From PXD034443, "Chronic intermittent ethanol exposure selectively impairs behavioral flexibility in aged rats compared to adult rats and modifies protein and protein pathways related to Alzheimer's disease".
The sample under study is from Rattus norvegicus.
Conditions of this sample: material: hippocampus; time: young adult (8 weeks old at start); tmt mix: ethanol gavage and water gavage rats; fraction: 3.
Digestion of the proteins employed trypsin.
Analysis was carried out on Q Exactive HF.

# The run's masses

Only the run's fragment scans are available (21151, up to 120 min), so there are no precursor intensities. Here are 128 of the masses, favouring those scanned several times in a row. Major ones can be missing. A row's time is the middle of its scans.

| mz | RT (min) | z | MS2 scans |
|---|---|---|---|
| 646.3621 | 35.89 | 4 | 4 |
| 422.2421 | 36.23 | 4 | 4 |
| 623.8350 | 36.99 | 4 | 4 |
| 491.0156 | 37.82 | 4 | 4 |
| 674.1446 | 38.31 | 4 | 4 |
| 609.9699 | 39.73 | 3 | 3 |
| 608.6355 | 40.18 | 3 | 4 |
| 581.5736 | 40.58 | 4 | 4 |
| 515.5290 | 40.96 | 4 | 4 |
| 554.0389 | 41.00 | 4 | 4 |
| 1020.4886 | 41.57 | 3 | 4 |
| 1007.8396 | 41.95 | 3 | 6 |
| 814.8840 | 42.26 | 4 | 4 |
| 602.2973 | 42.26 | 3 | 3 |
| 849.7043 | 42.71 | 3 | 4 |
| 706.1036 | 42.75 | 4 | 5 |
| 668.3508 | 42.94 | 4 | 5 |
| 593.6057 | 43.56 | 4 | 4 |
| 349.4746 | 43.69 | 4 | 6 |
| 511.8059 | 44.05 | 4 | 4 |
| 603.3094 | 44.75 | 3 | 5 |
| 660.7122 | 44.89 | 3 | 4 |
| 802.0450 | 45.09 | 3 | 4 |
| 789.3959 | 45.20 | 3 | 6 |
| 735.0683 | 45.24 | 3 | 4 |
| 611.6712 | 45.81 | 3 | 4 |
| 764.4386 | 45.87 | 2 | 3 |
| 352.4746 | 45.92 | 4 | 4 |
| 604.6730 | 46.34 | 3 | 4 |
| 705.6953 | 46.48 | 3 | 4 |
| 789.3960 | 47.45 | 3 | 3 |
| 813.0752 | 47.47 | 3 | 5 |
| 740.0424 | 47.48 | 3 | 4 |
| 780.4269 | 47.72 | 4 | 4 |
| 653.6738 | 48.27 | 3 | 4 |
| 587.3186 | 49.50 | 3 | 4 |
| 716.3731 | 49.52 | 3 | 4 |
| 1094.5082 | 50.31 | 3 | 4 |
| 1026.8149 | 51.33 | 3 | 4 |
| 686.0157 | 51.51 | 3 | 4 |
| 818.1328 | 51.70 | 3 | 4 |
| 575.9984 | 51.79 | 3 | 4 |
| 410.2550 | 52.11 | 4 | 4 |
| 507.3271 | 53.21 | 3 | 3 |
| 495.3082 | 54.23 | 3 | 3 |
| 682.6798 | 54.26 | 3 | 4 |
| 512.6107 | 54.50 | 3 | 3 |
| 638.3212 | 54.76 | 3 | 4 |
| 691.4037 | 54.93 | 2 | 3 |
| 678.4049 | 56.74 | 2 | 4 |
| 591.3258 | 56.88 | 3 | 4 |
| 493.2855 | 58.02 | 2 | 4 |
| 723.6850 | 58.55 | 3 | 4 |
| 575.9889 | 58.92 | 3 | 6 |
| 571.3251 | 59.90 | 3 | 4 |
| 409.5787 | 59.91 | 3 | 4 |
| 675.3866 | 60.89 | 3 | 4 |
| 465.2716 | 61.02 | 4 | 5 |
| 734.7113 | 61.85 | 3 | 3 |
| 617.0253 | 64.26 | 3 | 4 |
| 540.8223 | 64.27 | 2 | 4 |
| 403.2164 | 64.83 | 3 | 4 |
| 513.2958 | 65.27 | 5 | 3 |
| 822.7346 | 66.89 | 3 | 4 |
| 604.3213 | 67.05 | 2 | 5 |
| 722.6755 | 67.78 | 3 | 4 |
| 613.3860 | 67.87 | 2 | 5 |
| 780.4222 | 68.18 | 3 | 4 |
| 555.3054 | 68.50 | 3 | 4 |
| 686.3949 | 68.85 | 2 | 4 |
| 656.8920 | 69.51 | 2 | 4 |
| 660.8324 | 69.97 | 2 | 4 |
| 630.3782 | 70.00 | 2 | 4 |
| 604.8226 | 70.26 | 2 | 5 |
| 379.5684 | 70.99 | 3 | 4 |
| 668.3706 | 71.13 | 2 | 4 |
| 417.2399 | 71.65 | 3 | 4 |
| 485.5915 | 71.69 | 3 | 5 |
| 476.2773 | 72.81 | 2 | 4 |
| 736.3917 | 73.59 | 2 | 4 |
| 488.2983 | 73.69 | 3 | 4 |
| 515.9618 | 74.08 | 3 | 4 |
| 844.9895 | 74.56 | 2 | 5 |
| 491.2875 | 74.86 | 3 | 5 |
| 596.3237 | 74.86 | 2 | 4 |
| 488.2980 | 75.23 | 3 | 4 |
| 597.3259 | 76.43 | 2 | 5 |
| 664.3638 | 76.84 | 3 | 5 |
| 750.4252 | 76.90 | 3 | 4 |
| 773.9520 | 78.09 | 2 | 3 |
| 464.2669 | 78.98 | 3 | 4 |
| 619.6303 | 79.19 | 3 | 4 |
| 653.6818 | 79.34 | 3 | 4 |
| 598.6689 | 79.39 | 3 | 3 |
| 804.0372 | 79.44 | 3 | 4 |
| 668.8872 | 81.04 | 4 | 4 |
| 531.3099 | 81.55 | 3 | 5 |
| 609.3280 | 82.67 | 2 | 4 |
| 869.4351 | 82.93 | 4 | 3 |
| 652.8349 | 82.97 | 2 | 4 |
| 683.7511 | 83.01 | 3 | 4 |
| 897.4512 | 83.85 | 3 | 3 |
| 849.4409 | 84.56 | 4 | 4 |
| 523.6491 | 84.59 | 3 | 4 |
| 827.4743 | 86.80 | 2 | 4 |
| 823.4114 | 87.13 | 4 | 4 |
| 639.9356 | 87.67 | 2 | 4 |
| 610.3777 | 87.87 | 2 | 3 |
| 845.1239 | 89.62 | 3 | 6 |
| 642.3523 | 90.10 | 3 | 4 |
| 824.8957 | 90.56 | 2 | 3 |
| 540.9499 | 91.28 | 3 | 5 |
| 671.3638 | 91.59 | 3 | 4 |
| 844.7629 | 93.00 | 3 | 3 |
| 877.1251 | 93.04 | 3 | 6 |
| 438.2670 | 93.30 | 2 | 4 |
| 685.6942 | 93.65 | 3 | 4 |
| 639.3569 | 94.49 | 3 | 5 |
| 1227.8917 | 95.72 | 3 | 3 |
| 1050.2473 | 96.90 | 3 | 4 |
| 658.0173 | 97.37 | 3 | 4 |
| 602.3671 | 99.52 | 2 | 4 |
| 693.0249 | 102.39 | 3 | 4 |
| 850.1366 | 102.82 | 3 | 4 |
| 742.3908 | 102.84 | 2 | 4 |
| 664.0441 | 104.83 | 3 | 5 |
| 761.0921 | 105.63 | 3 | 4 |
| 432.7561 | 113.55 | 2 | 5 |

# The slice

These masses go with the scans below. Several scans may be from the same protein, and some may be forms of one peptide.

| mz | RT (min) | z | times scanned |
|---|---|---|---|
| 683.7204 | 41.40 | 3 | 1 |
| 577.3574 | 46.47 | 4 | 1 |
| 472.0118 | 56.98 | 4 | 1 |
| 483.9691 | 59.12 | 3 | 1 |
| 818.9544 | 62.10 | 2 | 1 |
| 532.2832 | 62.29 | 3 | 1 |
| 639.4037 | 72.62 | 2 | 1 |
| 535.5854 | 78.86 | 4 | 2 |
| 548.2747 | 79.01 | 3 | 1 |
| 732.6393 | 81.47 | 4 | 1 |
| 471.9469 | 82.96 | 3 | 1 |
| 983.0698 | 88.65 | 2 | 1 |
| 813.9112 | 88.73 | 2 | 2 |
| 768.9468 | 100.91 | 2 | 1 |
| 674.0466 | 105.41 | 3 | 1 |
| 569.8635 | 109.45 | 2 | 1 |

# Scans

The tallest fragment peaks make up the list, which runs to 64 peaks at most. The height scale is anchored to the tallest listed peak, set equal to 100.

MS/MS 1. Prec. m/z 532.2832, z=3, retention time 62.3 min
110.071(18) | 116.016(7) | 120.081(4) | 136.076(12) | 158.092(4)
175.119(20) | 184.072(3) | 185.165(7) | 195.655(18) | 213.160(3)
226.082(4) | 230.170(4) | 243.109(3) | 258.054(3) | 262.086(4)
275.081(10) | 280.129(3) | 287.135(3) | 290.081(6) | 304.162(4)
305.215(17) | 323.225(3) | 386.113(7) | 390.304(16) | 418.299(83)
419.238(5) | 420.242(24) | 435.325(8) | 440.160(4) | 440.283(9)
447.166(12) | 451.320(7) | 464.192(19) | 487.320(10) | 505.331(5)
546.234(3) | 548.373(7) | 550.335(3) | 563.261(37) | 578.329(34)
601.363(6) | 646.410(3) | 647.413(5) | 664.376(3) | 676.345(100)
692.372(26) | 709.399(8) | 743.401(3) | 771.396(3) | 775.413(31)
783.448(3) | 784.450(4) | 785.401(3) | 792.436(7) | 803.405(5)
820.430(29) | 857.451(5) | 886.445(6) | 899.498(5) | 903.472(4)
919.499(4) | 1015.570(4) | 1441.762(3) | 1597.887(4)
Potential peptides:
  [+304.2071]-IC[+57.0215]NQVLVC[+57.0215]ER | almost certain, 99%
Peak assignments:
175.119 → y1
304.162 → y2
464.192 → y3
563.261 → y4
676.345 → y5
775.413 → y6
903.472 → y7
418.299 → b1
578.329 → b2
692.372 → b3
820.430 → b4
919.499 → b5
158.092 → y1-NH3
287.135 → y2-NH3
447.166 → y3-NH3
546.234 → y4-NH3
886.445 → y7-NH3
803.405 → b4-NH3
390.304 → a1
550.335 → a2
664.376 → a3
792.436 → a4
185.165 → VL-CO internal
213.160 → VL internal
243.109 → NQ internal
262.086 → C[+57.0215]E-CO internal
275.081 → C[+57.0215]N internal
290.081 → C[+57.0215]E internal
440.283 → QVLV internal
305.215 → cleaved tag

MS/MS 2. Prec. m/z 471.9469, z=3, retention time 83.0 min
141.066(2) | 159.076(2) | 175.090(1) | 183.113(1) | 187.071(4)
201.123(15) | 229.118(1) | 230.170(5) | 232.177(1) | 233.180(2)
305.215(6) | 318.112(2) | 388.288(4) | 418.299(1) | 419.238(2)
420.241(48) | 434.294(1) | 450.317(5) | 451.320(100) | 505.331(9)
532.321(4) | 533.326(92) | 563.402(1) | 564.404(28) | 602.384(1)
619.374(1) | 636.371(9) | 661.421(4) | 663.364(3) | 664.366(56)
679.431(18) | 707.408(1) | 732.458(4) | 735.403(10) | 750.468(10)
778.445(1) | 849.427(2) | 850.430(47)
Potential peptides:
  [+304.2071]-DLMADLK[+304.2071] | almost certain, 99%
Peak assignments:
451.320 → y1
564.404 → y2
679.431 → y3
750.468 → y4
420.241 → b1
533.326 → b2
664.366 → b3
735.403 → b4
850.430 → b5
434.294 → y1-NH3
661.421 → y3-H2O
732.458 → y4-H2O
505.331 → a2
636.371 → a3
707.408 → a4
159.076 → AD-CO internal
187.071 → AD internal
201.123 → DL-CO internal
229.118 → DL internal
318.112 → MAD internal
305.215 → cleaved tag

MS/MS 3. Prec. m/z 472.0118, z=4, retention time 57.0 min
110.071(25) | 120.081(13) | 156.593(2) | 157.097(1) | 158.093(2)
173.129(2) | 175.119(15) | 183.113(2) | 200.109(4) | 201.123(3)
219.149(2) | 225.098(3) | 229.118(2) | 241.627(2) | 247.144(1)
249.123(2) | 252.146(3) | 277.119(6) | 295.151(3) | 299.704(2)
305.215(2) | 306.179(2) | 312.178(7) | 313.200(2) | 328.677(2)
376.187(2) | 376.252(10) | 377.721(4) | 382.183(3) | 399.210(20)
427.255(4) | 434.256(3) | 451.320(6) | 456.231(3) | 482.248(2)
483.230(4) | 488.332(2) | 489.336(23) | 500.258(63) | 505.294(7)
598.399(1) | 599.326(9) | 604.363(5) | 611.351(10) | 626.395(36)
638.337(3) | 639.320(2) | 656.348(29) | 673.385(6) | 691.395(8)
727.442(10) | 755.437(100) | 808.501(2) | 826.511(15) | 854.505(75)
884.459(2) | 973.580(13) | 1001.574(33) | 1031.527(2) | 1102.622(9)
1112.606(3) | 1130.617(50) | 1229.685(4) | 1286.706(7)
Potential peptides:
  [+304.2071]-AIHEVFEVGVTSHR | almost certain, 99%
Peak assignments:
175.119 → y1
312.178 → y2
156.593 → y2++
399.210 → y3
200.109 → y3++
500.258 → y4
599.326 → y5
656.348 → y6
328.677 → y6++
884.459 → y8
1031.527 → y9
376.252 → b1
489.336 → b2
626.395 → b3
755.437 → b4
854.505 → b5
1001.574 → b6
1130.617 → b7
1229.685 → b8
1286.706 → b9
158.093 → y1-NH3
295.151 → y2-NH3
382.183 → y3-NH3
482.248 → y4-H2O
483.230 → y4-NH3
241.627 → y4-H2O++
638.337 → y6-H2O
639.320 → y6-NH3
1112.606 → b7-H2O
598.399 → a3
727.442 → a4
826.511 → a5
973.580 → a6
1102.622 → a7
157.097 → VG internal
173.129 → VT-CO internal
183.113 → VT-H2O internal
201.123 → VT internal
219.149 → VF-CO internal
225.098 → SH internal
229.118 → EV internal
247.144 → VF internal
249.123 → FE-CO internal
277.119 → FE internal
376.187 → EVF internal
110.071 → Imm-H
120.081 → Imm-F
305.215 → cleaved tag

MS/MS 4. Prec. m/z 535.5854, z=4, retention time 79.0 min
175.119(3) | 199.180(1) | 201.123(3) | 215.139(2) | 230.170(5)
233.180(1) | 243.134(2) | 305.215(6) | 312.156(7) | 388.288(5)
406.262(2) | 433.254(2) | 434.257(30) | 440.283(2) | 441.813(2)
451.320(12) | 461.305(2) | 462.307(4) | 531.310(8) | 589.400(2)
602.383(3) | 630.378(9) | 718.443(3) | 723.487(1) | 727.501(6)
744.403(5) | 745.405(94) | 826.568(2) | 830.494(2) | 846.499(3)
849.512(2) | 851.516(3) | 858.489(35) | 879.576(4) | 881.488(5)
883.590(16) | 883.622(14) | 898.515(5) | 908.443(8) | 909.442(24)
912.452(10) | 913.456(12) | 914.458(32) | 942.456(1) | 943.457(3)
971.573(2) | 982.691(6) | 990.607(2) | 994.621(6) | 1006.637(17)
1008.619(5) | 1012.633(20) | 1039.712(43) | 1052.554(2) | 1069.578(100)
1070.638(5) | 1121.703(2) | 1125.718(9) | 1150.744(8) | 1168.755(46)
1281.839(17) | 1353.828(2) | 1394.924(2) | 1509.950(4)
Potential peptides:
  [+304.2071]-EPVDIIEGVK[+304.2071]K[+304.2071] | almost certain, 99%
Peak assignments:
451.320 → y1
883.622 → y2
982.691 → y3
1039.712 → y4
1168.755 → y5
1281.839 → y6
1394.924 → y7
1509.950 → y8
434.257 → b1
531.310 → b2
630.378 → b3
745.405 → b4
858.489 → b5
971.573 → b6
1150.744 → y5-H2O
406.262 → a1
602.383 → a3
830.494 → a5
215.139 → IE-CO internal
243.134 → IE internal
312.156 → PVD internal
589.400 → GVK[+304.2071] internal
718.443 → EGVK[+304.2071] internal
305.215 → cleaved tag

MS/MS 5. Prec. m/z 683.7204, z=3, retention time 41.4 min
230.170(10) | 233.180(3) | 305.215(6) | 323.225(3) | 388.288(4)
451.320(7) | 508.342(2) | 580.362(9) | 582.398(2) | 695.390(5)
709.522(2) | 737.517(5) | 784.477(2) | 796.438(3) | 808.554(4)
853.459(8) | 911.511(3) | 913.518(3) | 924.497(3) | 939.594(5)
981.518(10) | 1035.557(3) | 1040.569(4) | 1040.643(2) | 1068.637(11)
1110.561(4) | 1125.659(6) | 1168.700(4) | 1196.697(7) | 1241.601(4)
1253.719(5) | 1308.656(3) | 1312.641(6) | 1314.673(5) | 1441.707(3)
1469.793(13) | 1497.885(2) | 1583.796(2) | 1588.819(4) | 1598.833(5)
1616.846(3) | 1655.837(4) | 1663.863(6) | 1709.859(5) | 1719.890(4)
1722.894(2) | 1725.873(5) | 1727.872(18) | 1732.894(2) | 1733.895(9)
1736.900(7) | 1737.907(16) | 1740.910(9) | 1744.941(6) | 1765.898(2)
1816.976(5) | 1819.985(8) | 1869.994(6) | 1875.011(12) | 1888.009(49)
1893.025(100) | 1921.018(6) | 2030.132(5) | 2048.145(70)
Potential peptides:
  [+304.2071]-K[+304.2071]AMEGAGTDEK[+304.2071] | almost certain, 99%
Peak assignments:
451.320 → y1
580.362 → y2
695.390 → y3
796.438 → y4
853.459 → y5
924.497 → y6
981.518 → y7
1110.561 → y8
1241.601 → y9
1312.641 → y10
737.517 → b1
808.554 → b2
939.594 → b3
1068.637 → b4
1125.659 → b5
1196.697 → b6
1253.719 → b7
1469.793 → b9
1598.833 → b10
709.522 → a1
1040.643 → a4
1168.700 → a6
305.215 → cleaved tag

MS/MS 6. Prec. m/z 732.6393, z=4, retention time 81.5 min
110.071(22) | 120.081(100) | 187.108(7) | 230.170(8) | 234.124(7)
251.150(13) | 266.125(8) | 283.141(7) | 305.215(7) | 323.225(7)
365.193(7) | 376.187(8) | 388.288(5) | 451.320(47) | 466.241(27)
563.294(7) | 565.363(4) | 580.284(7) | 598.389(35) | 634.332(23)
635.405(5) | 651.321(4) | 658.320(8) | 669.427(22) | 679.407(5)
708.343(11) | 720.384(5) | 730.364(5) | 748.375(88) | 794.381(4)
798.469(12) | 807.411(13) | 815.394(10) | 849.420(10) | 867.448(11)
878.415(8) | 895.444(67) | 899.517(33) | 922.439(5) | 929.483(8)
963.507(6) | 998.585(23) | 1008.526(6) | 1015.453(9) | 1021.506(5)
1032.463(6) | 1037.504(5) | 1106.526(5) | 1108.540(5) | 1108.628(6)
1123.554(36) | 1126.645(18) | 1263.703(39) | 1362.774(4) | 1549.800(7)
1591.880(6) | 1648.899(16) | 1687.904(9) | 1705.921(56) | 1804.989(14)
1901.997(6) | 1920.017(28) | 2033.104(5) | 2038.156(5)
Potential peptides:
  LHGGTPANFLDVGGGATVHQVTEAFK[+304.2071] | almost certain, 99%
Peak assignments:
451.320 → y1
598.389 → y2
669.427 → y3
798.469 → y4
899.517 → y5
998.585 → y6
1126.645 → y7
1263.703 → y8
1362.774 → y9
1591.880 → y12
1648.899 → y13
1705.921 → y14
1804.989 → y15
1920.017 → y16
2033.104 → y17
251.150 → b2
365.193 → b4
466.241 → b5
563.294 → b6
634.332 → b7
748.375 → b8
895.444 → b9
1008.526 → b10
1123.554 → b11
1108.628 → y7-H2O
1687.904 → y14-H2O
1901.997 → y16-H2O
730.364 → b8-H2O
878.415 → b9-NH3
1106.526 → b11-NH3
720.384 → a8
867.448 → a9
266.125 → HQ internal
283.141 → PAN internal
376.187 → FLD internal
658.320 → PANFLD internal
110.071 → Imm-H
120.081 → Imm-F
305.215 → cleaved tag

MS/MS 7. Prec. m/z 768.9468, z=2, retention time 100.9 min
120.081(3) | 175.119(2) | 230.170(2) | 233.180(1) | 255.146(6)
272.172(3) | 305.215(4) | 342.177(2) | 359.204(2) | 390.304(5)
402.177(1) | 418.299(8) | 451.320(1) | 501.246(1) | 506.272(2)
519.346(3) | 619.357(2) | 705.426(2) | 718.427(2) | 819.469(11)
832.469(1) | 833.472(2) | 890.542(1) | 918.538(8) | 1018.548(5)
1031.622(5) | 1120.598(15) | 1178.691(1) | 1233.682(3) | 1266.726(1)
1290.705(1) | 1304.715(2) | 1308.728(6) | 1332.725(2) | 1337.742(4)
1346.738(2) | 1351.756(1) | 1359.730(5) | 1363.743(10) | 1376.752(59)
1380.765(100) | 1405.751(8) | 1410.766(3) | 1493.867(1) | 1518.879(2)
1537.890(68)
Potential peptides:
  [+304.2071]-ITWNVLFSPR | almost certain, 99%
Peak assignments:
175.119 → y1
272.172 → y2
359.204 → y3
506.272 → y4
619.357 → y5
718.427 → y6
832.469 → y7
1018.548 → y8
418.299 → b1
519.346 → b2
705.426 → b3
819.469 → b4
918.538 → b5
1031.622 → b6
1178.691 → b7
255.146 → y2-NH3
342.177 → y3-NH3
390.304 → a1
890.542 → a5
120.081 → Imm-F
305.215 → cleaved tag

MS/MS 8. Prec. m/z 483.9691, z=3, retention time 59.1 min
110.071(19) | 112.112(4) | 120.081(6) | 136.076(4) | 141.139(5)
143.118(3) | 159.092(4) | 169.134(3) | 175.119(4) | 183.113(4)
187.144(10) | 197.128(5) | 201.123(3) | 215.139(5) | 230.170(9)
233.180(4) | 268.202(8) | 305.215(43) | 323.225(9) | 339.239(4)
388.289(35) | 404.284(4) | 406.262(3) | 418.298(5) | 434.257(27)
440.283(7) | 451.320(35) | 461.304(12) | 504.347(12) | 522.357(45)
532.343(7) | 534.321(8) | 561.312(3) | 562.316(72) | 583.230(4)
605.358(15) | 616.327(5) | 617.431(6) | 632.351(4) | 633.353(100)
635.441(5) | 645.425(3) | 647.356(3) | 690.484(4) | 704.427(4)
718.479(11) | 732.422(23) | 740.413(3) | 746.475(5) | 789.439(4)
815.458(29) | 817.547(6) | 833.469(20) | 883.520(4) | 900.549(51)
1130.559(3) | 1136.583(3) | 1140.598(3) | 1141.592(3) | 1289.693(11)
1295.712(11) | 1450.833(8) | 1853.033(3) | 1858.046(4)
Potential peptides:
  [+304.2071]-EQAVT[-18.0106]LAK[+304.2071] | more likely than not, 70%
  another sequence or form | less likely, 30%
Peak assignments:
451.320 → y1
522.357 → y2
635.441 → y3
718.479 → y4
817.547 → y5
434.257 → b1
562.316 → b2
633.353 → b3
732.422 → b4
815.458 → b5
504.347 → y2-H2O
617.431 → y3-H2O
616.327 → b3-NH3
406.262 → a1
534.321 → a2
605.358 → a3
704.427 → a4
169.134 → T[-18.0106]L-CO internal
183.113 → VT[-18.0106] internal
197.128 → T[-18.0106]L internal
305.215 → cleaved tag

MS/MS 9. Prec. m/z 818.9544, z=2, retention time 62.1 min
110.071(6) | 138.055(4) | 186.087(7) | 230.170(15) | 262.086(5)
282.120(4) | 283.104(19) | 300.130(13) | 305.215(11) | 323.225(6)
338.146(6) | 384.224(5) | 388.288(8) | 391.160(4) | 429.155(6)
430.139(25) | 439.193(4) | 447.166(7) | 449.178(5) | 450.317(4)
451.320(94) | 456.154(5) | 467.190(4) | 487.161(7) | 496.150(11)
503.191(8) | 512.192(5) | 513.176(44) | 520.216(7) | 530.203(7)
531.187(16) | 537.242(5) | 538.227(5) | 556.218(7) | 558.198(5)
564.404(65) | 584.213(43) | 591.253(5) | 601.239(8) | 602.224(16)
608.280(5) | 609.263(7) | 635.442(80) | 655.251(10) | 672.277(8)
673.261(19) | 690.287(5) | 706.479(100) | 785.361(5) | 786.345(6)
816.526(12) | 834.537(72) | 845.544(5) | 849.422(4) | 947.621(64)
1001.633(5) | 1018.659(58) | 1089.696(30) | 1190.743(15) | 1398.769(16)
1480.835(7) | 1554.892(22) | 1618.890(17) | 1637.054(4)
Potential peptides: none found

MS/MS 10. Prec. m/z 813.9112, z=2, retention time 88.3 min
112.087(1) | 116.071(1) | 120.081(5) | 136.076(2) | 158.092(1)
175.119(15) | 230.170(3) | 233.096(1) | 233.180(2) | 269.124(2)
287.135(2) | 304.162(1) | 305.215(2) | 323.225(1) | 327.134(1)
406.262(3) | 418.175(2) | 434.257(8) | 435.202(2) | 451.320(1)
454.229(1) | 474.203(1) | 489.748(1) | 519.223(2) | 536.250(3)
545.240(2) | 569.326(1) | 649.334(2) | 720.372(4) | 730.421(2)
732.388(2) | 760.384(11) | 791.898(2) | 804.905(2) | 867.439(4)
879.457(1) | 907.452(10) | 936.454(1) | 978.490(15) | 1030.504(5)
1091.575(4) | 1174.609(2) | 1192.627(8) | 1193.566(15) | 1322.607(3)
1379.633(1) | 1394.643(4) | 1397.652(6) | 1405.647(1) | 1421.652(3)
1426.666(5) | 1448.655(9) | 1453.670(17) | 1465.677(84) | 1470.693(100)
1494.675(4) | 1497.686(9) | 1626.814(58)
Potential peptides:
  [+304.2071]-EYYFAITMER | almost certain, 99%
Peak assignments:
175.119 → y1
304.162 → y2
435.202 → y3
536.250 → y4
649.334 → y5
720.372 → y6
867.439 → y7
1030.504 → y8
1193.566 → y9
434.257 → b1
760.384 → b3
907.452 → b4
978.490 → b5
1091.575 → b6
1192.627 → b7
158.092 → y1-NH3
287.135 → y2-NH3
418.175 → y3-NH3
519.223 → y4-NH3
1174.609 → b7-H2O
406.262 → a1
569.326 → a2
732.388 → a3
879.457 → a4
804.905 → prec-H2O++
1626.814 → prec
474.203 → YYF internal
545.240 → YYFA internal
112.087 → Imm-R-NH3
120.081 → Imm-F
136.076 → Imm-Y
305.215 → cleaved tag

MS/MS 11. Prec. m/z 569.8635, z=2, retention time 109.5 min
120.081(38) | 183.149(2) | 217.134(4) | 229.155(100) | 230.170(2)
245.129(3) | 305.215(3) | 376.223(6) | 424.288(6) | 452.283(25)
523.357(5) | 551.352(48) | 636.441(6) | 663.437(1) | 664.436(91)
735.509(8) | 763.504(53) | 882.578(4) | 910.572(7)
Potential peptides:
  [+304.2071]-FVLVFPL | highly likely, 95%
Peak assignments:
229.155 → y2
376.223 → y3
452.283 → b1
551.352 → b2
664.436 → b3
763.504 → b4
910.572 → b5
424.288 → a1
523.357 → a2
636.441 → a3
735.509 → a4
882.578 → a5
217.134 → FP-CO internal
245.129 → FP internal
120.081 → Imm-F
305.215 → cleaved tag

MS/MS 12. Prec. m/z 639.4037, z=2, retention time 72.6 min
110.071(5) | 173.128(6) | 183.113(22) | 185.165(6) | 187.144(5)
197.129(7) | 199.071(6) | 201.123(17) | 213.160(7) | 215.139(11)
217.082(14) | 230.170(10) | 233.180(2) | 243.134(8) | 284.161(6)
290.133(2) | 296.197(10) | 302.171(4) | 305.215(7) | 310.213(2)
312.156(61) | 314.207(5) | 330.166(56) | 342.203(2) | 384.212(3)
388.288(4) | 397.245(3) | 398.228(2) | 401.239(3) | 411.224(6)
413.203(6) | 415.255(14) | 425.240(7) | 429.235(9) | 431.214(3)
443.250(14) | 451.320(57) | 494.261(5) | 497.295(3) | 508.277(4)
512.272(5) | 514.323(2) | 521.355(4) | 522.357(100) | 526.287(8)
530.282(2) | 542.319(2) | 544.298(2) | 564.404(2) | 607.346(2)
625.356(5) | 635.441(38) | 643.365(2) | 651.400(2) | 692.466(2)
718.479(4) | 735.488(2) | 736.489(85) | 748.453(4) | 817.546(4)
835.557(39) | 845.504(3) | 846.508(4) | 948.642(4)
Potential peptides:
  LSEIVTLAK[+304.2071] | almost certain, 99%
Peak assignments:
451.320 → y1
522.357 → y2
635.441 → y3
736.489 → y4
835.557 → y5
948.642 → y6
201.123 → b2
330.166 → b3
443.250 → b4
542.319 → b5
643.365 → b6
718.479 → y4-H2O
817.546 → y5-H2O
183.113 → b2-H2O
312.156 → b3-H2O
425.240 → b4-H2O
625.356 → b6-H2O
173.128 → a2
302.171 → a3
415.255 → a4
514.323 → a5
185.165 → IV-CO internal
187.144 → TL-CO internal
197.129 → TL-H2O internal
199.071 → SE-H2O internal
213.160 → IV internal
215.139 → TL internal
217.082 → SE internal
243.134 → EI internal
296.197 → IVT-H2O internal
314.207 → IVT internal
342.203 → EIV internal
429.235 → SEIV internal
305.215 → cleaved tag

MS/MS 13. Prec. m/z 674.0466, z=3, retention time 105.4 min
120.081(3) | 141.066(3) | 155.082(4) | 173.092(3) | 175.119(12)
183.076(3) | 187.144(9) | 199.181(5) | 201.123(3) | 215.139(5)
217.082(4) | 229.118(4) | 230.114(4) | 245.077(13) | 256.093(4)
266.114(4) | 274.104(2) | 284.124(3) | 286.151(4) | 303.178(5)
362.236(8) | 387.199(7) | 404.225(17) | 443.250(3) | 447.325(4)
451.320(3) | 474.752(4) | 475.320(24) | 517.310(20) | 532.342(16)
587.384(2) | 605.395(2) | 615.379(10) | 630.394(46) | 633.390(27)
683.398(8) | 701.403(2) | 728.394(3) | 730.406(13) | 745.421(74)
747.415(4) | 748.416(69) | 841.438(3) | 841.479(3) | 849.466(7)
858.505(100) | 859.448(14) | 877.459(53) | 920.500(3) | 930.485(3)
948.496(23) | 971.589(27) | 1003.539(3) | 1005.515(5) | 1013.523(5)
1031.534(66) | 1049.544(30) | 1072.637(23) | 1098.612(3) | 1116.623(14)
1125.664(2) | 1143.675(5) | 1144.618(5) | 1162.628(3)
Potential peptides:
  [+304.2071]-GIGTDEATIIDIITQR | almost certain, 99%
Peak assignments:
175.119 → y1
303.178 → y2
404.225 → y3
517.310 → y4
630.394 → y5
745.421 → y6
858.505 → y7
971.589 → y8
1072.637 → y9
1143.675 → y10
362.236 → b1
475.320 → b2
532.342 → b3
633.390 → b4
748.416 → b5
877.459 → b6
948.496 → b7
1049.544 → b8
1162.628 → b9
286.151 → y2-NH3
387.199 → y3-NH3
728.394 → y6-NH3
841.479 → y7-NH3
1125.664 → y10-H2O
615.379 → b4-H2O
730.406 → b5-H2O
859.448 → b6-H2O
930.485 → b7-H2O
1031.534 → b8-H2O
1144.618 → b9-H2O
447.325 → a2
605.395 → a4
849.466 → a6
920.500 → a7
155.082 → AT-H2O internal
173.092 → AT internal
187.144 → TI-CO internal
201.123 → ID-CO internal
215.139 → TI internal
217.082 → TD internal
229.118 → ID internal
230.114 → TQ internal
245.077 → DE internal
256.093 → GTD-H2O internal
274.104 → GTD internal
443.250 → TIID internal

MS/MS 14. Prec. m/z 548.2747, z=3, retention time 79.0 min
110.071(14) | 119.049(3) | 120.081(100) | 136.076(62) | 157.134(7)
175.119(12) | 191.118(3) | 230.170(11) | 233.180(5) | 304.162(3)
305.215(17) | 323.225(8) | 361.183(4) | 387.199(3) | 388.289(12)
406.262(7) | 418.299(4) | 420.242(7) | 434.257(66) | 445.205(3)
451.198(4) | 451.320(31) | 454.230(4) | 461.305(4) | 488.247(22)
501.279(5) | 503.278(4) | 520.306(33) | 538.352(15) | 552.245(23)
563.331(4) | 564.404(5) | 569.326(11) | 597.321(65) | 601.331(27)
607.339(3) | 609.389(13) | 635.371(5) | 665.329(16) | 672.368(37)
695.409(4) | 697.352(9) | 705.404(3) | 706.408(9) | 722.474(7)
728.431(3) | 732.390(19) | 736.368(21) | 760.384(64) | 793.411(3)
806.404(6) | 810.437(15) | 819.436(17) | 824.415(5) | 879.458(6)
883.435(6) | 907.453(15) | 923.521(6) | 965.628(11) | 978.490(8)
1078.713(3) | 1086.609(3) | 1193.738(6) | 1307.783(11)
Compared with scan 10, this peptide measures about 15.99 Da heavier. Shared peaks include scan 10's b1, b3, b4, b5, y1 and y2. Shifted by that mass: scan 10's y3 to 451.198, y4 to 552.245, y5 to 665.329, y6 to 736.368, y7 to 883.435.
Potential peptides:
  [+304.2071]-EYYFAITM[+15.9949]ER | almost certain, 99%
Peak assignments:
175.119 → y1
304.162 → y2
451.198 → y3
552.245 → y4
665.329 → y5
736.368 → y6
883.435 → y7
434.257 → b1
597.321 → b2
760.384 → b3
907.453 → b4
978.490 → b5
387.199 → y3-CH4SO
488.247 → y4-CH4SO
601.331 → y5-CH4SO
672.368 → y6-CH4SO
819.436 → y7-CH4SO
406.262 → a1
569.326 → a2
732.390 → a3
879.458 → a4
120.081 → Imm-F
136.076 → Imm-Y
305.215 → cleaved tag
Probable second peptide in the scan: [+304.2071]-AGSSESIAAFIQR (3+), giving b3 520.306, y4 563.331, b4 607.339, y6 705.404

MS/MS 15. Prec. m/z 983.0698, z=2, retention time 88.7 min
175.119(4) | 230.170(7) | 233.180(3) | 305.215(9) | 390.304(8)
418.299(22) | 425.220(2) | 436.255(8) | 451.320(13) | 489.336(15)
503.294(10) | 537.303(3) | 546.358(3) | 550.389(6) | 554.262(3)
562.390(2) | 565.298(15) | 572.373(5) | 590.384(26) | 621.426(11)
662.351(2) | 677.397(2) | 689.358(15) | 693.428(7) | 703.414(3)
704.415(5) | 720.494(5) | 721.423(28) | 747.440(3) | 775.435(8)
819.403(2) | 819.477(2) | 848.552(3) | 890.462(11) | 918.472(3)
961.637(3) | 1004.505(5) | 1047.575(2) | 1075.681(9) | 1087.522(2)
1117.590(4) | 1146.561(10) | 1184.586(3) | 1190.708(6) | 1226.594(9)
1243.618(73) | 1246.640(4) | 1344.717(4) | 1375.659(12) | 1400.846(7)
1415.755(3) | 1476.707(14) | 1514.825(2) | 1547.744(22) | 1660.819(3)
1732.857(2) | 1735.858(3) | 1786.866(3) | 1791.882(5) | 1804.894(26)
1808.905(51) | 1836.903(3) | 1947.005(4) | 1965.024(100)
Potential peptides:
  [+304.2071]-MEPLN[+0.9840]NLQVAVK[+304.2071] | almost certain, 99%
Peak assignments:
451.320 → y1
550.389 → y2
621.426 → y3
720.494 → y4
848.552 → y5
961.637 → y6
1075.681 → y7
1190.708 → y8
1400.846 → y10
436.255 → b1
565.298 → b2
662.351 → b3
775.435 → b4
890.462 → b5
1004.505 → b6
1117.590 → b7
1344.717 → b9
1415.755 → b10
1514.825 → b11
537.303 → a2
747.440 → a4
305.215 → cleaved tag

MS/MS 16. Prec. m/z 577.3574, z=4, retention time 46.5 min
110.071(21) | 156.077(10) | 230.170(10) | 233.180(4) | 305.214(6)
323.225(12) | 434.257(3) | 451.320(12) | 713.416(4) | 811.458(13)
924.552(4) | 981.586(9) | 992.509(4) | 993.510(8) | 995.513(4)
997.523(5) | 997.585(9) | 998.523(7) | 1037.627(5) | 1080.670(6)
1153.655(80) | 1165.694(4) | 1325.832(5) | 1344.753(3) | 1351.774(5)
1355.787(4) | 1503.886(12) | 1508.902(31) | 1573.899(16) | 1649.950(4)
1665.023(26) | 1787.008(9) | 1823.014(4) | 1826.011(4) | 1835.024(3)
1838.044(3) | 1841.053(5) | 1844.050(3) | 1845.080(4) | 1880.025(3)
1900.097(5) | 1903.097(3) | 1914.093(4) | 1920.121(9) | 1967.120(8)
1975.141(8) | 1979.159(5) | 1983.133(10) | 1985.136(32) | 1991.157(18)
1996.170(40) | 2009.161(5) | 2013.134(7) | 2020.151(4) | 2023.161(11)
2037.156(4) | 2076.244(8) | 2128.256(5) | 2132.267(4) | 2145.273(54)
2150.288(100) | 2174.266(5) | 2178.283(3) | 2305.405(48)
Potential peptides:
  [+304.2071]-EK[+304.2071]N[+0.9840]LEEAK[+304.2071]K[+304.2071] | less likely, 25%
  another sequence or form | more likely than not, 75%
Peak assignments:
451.320 → y1
1325.832 → y6
434.257 → b1
981.586 → b3
305.214 → cleaved tag

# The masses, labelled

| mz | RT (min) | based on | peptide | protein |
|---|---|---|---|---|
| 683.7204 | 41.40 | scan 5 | [+304.2071]-K[+304.2071]AMEGAGTDEK[+304.2071] | Anxa6 |
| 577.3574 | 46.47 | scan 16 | [+304.2071]-EK[+304.2071]N[+0.9840]LEEAK[+304.2071]K[+304.2071] (only a guess) | Nars1, if the peptide is right |
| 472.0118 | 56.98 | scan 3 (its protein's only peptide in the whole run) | [+304.2071]-AIHEVFEVGVTSHR | Rragc (rests on one peptide) |
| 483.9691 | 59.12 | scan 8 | [+304.2071]-EQAVT[-18.0106]LAK[+304.2071] (uncertain) | Sucla2, if the peptide is right |
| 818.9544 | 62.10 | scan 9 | unknown | - |
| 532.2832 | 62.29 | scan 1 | [+304.2071]-IC[+57.0215]NQVLVC[+57.0215]ER | Sucla2 |
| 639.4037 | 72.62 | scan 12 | LSEIVTLAK[+304.2071] | Sucla2 |
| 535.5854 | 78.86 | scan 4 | [+304.2071]-EPVDIIEGVK[+304.2071]K[+304.2071] | Sucla2 |
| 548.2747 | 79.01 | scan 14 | [+304.2071]-EYYFAITM[+15.9949]ER | Sucla2 |
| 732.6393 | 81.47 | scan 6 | LHGGTPANFLDVGGGATVHQVTEAFK[+304.2071] | Sucla2 |
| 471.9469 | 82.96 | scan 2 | [+304.2071]-DLMADLK[+304.2071] | Anxa6 |
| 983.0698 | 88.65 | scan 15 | [+304.2071]-MEPLN[+0.9840]NLQVAVK[+304.2071] | Ap2b1 (or a close relative) |
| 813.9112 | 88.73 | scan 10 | [+304.2071]-EYYFAITMER | Sucla2 |
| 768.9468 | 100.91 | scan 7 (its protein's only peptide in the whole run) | [+304.2071]-ITWNVLFSPR | Btbd17 (rests on one peptide) |
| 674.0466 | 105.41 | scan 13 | [+304.2071]-GIGTDEATIIDIITQR | Anxa6 |
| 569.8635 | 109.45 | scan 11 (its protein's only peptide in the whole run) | [+304.2071]-FVLVFPL | Sdhc (rests on one peptide) |

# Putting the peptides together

- Scans 1, 4, 6, 10, 12 and 14: 5 peptides of Succinate--CoA ligase [ADP-forming] subunit beta, mitochondrial (Sucla2, F1LM47). These scans cover residues 136-145, 151-160, 191-201, 322-347 and 428-436 of its 448 residues. Scan 8 may belong here too.
- Scans 2, 5 and 13: 3 peptides of Annexin A6 (Anxa6, P48037). These scans cover residues 378-393, 412-418 and 446-456 of its 673 residues.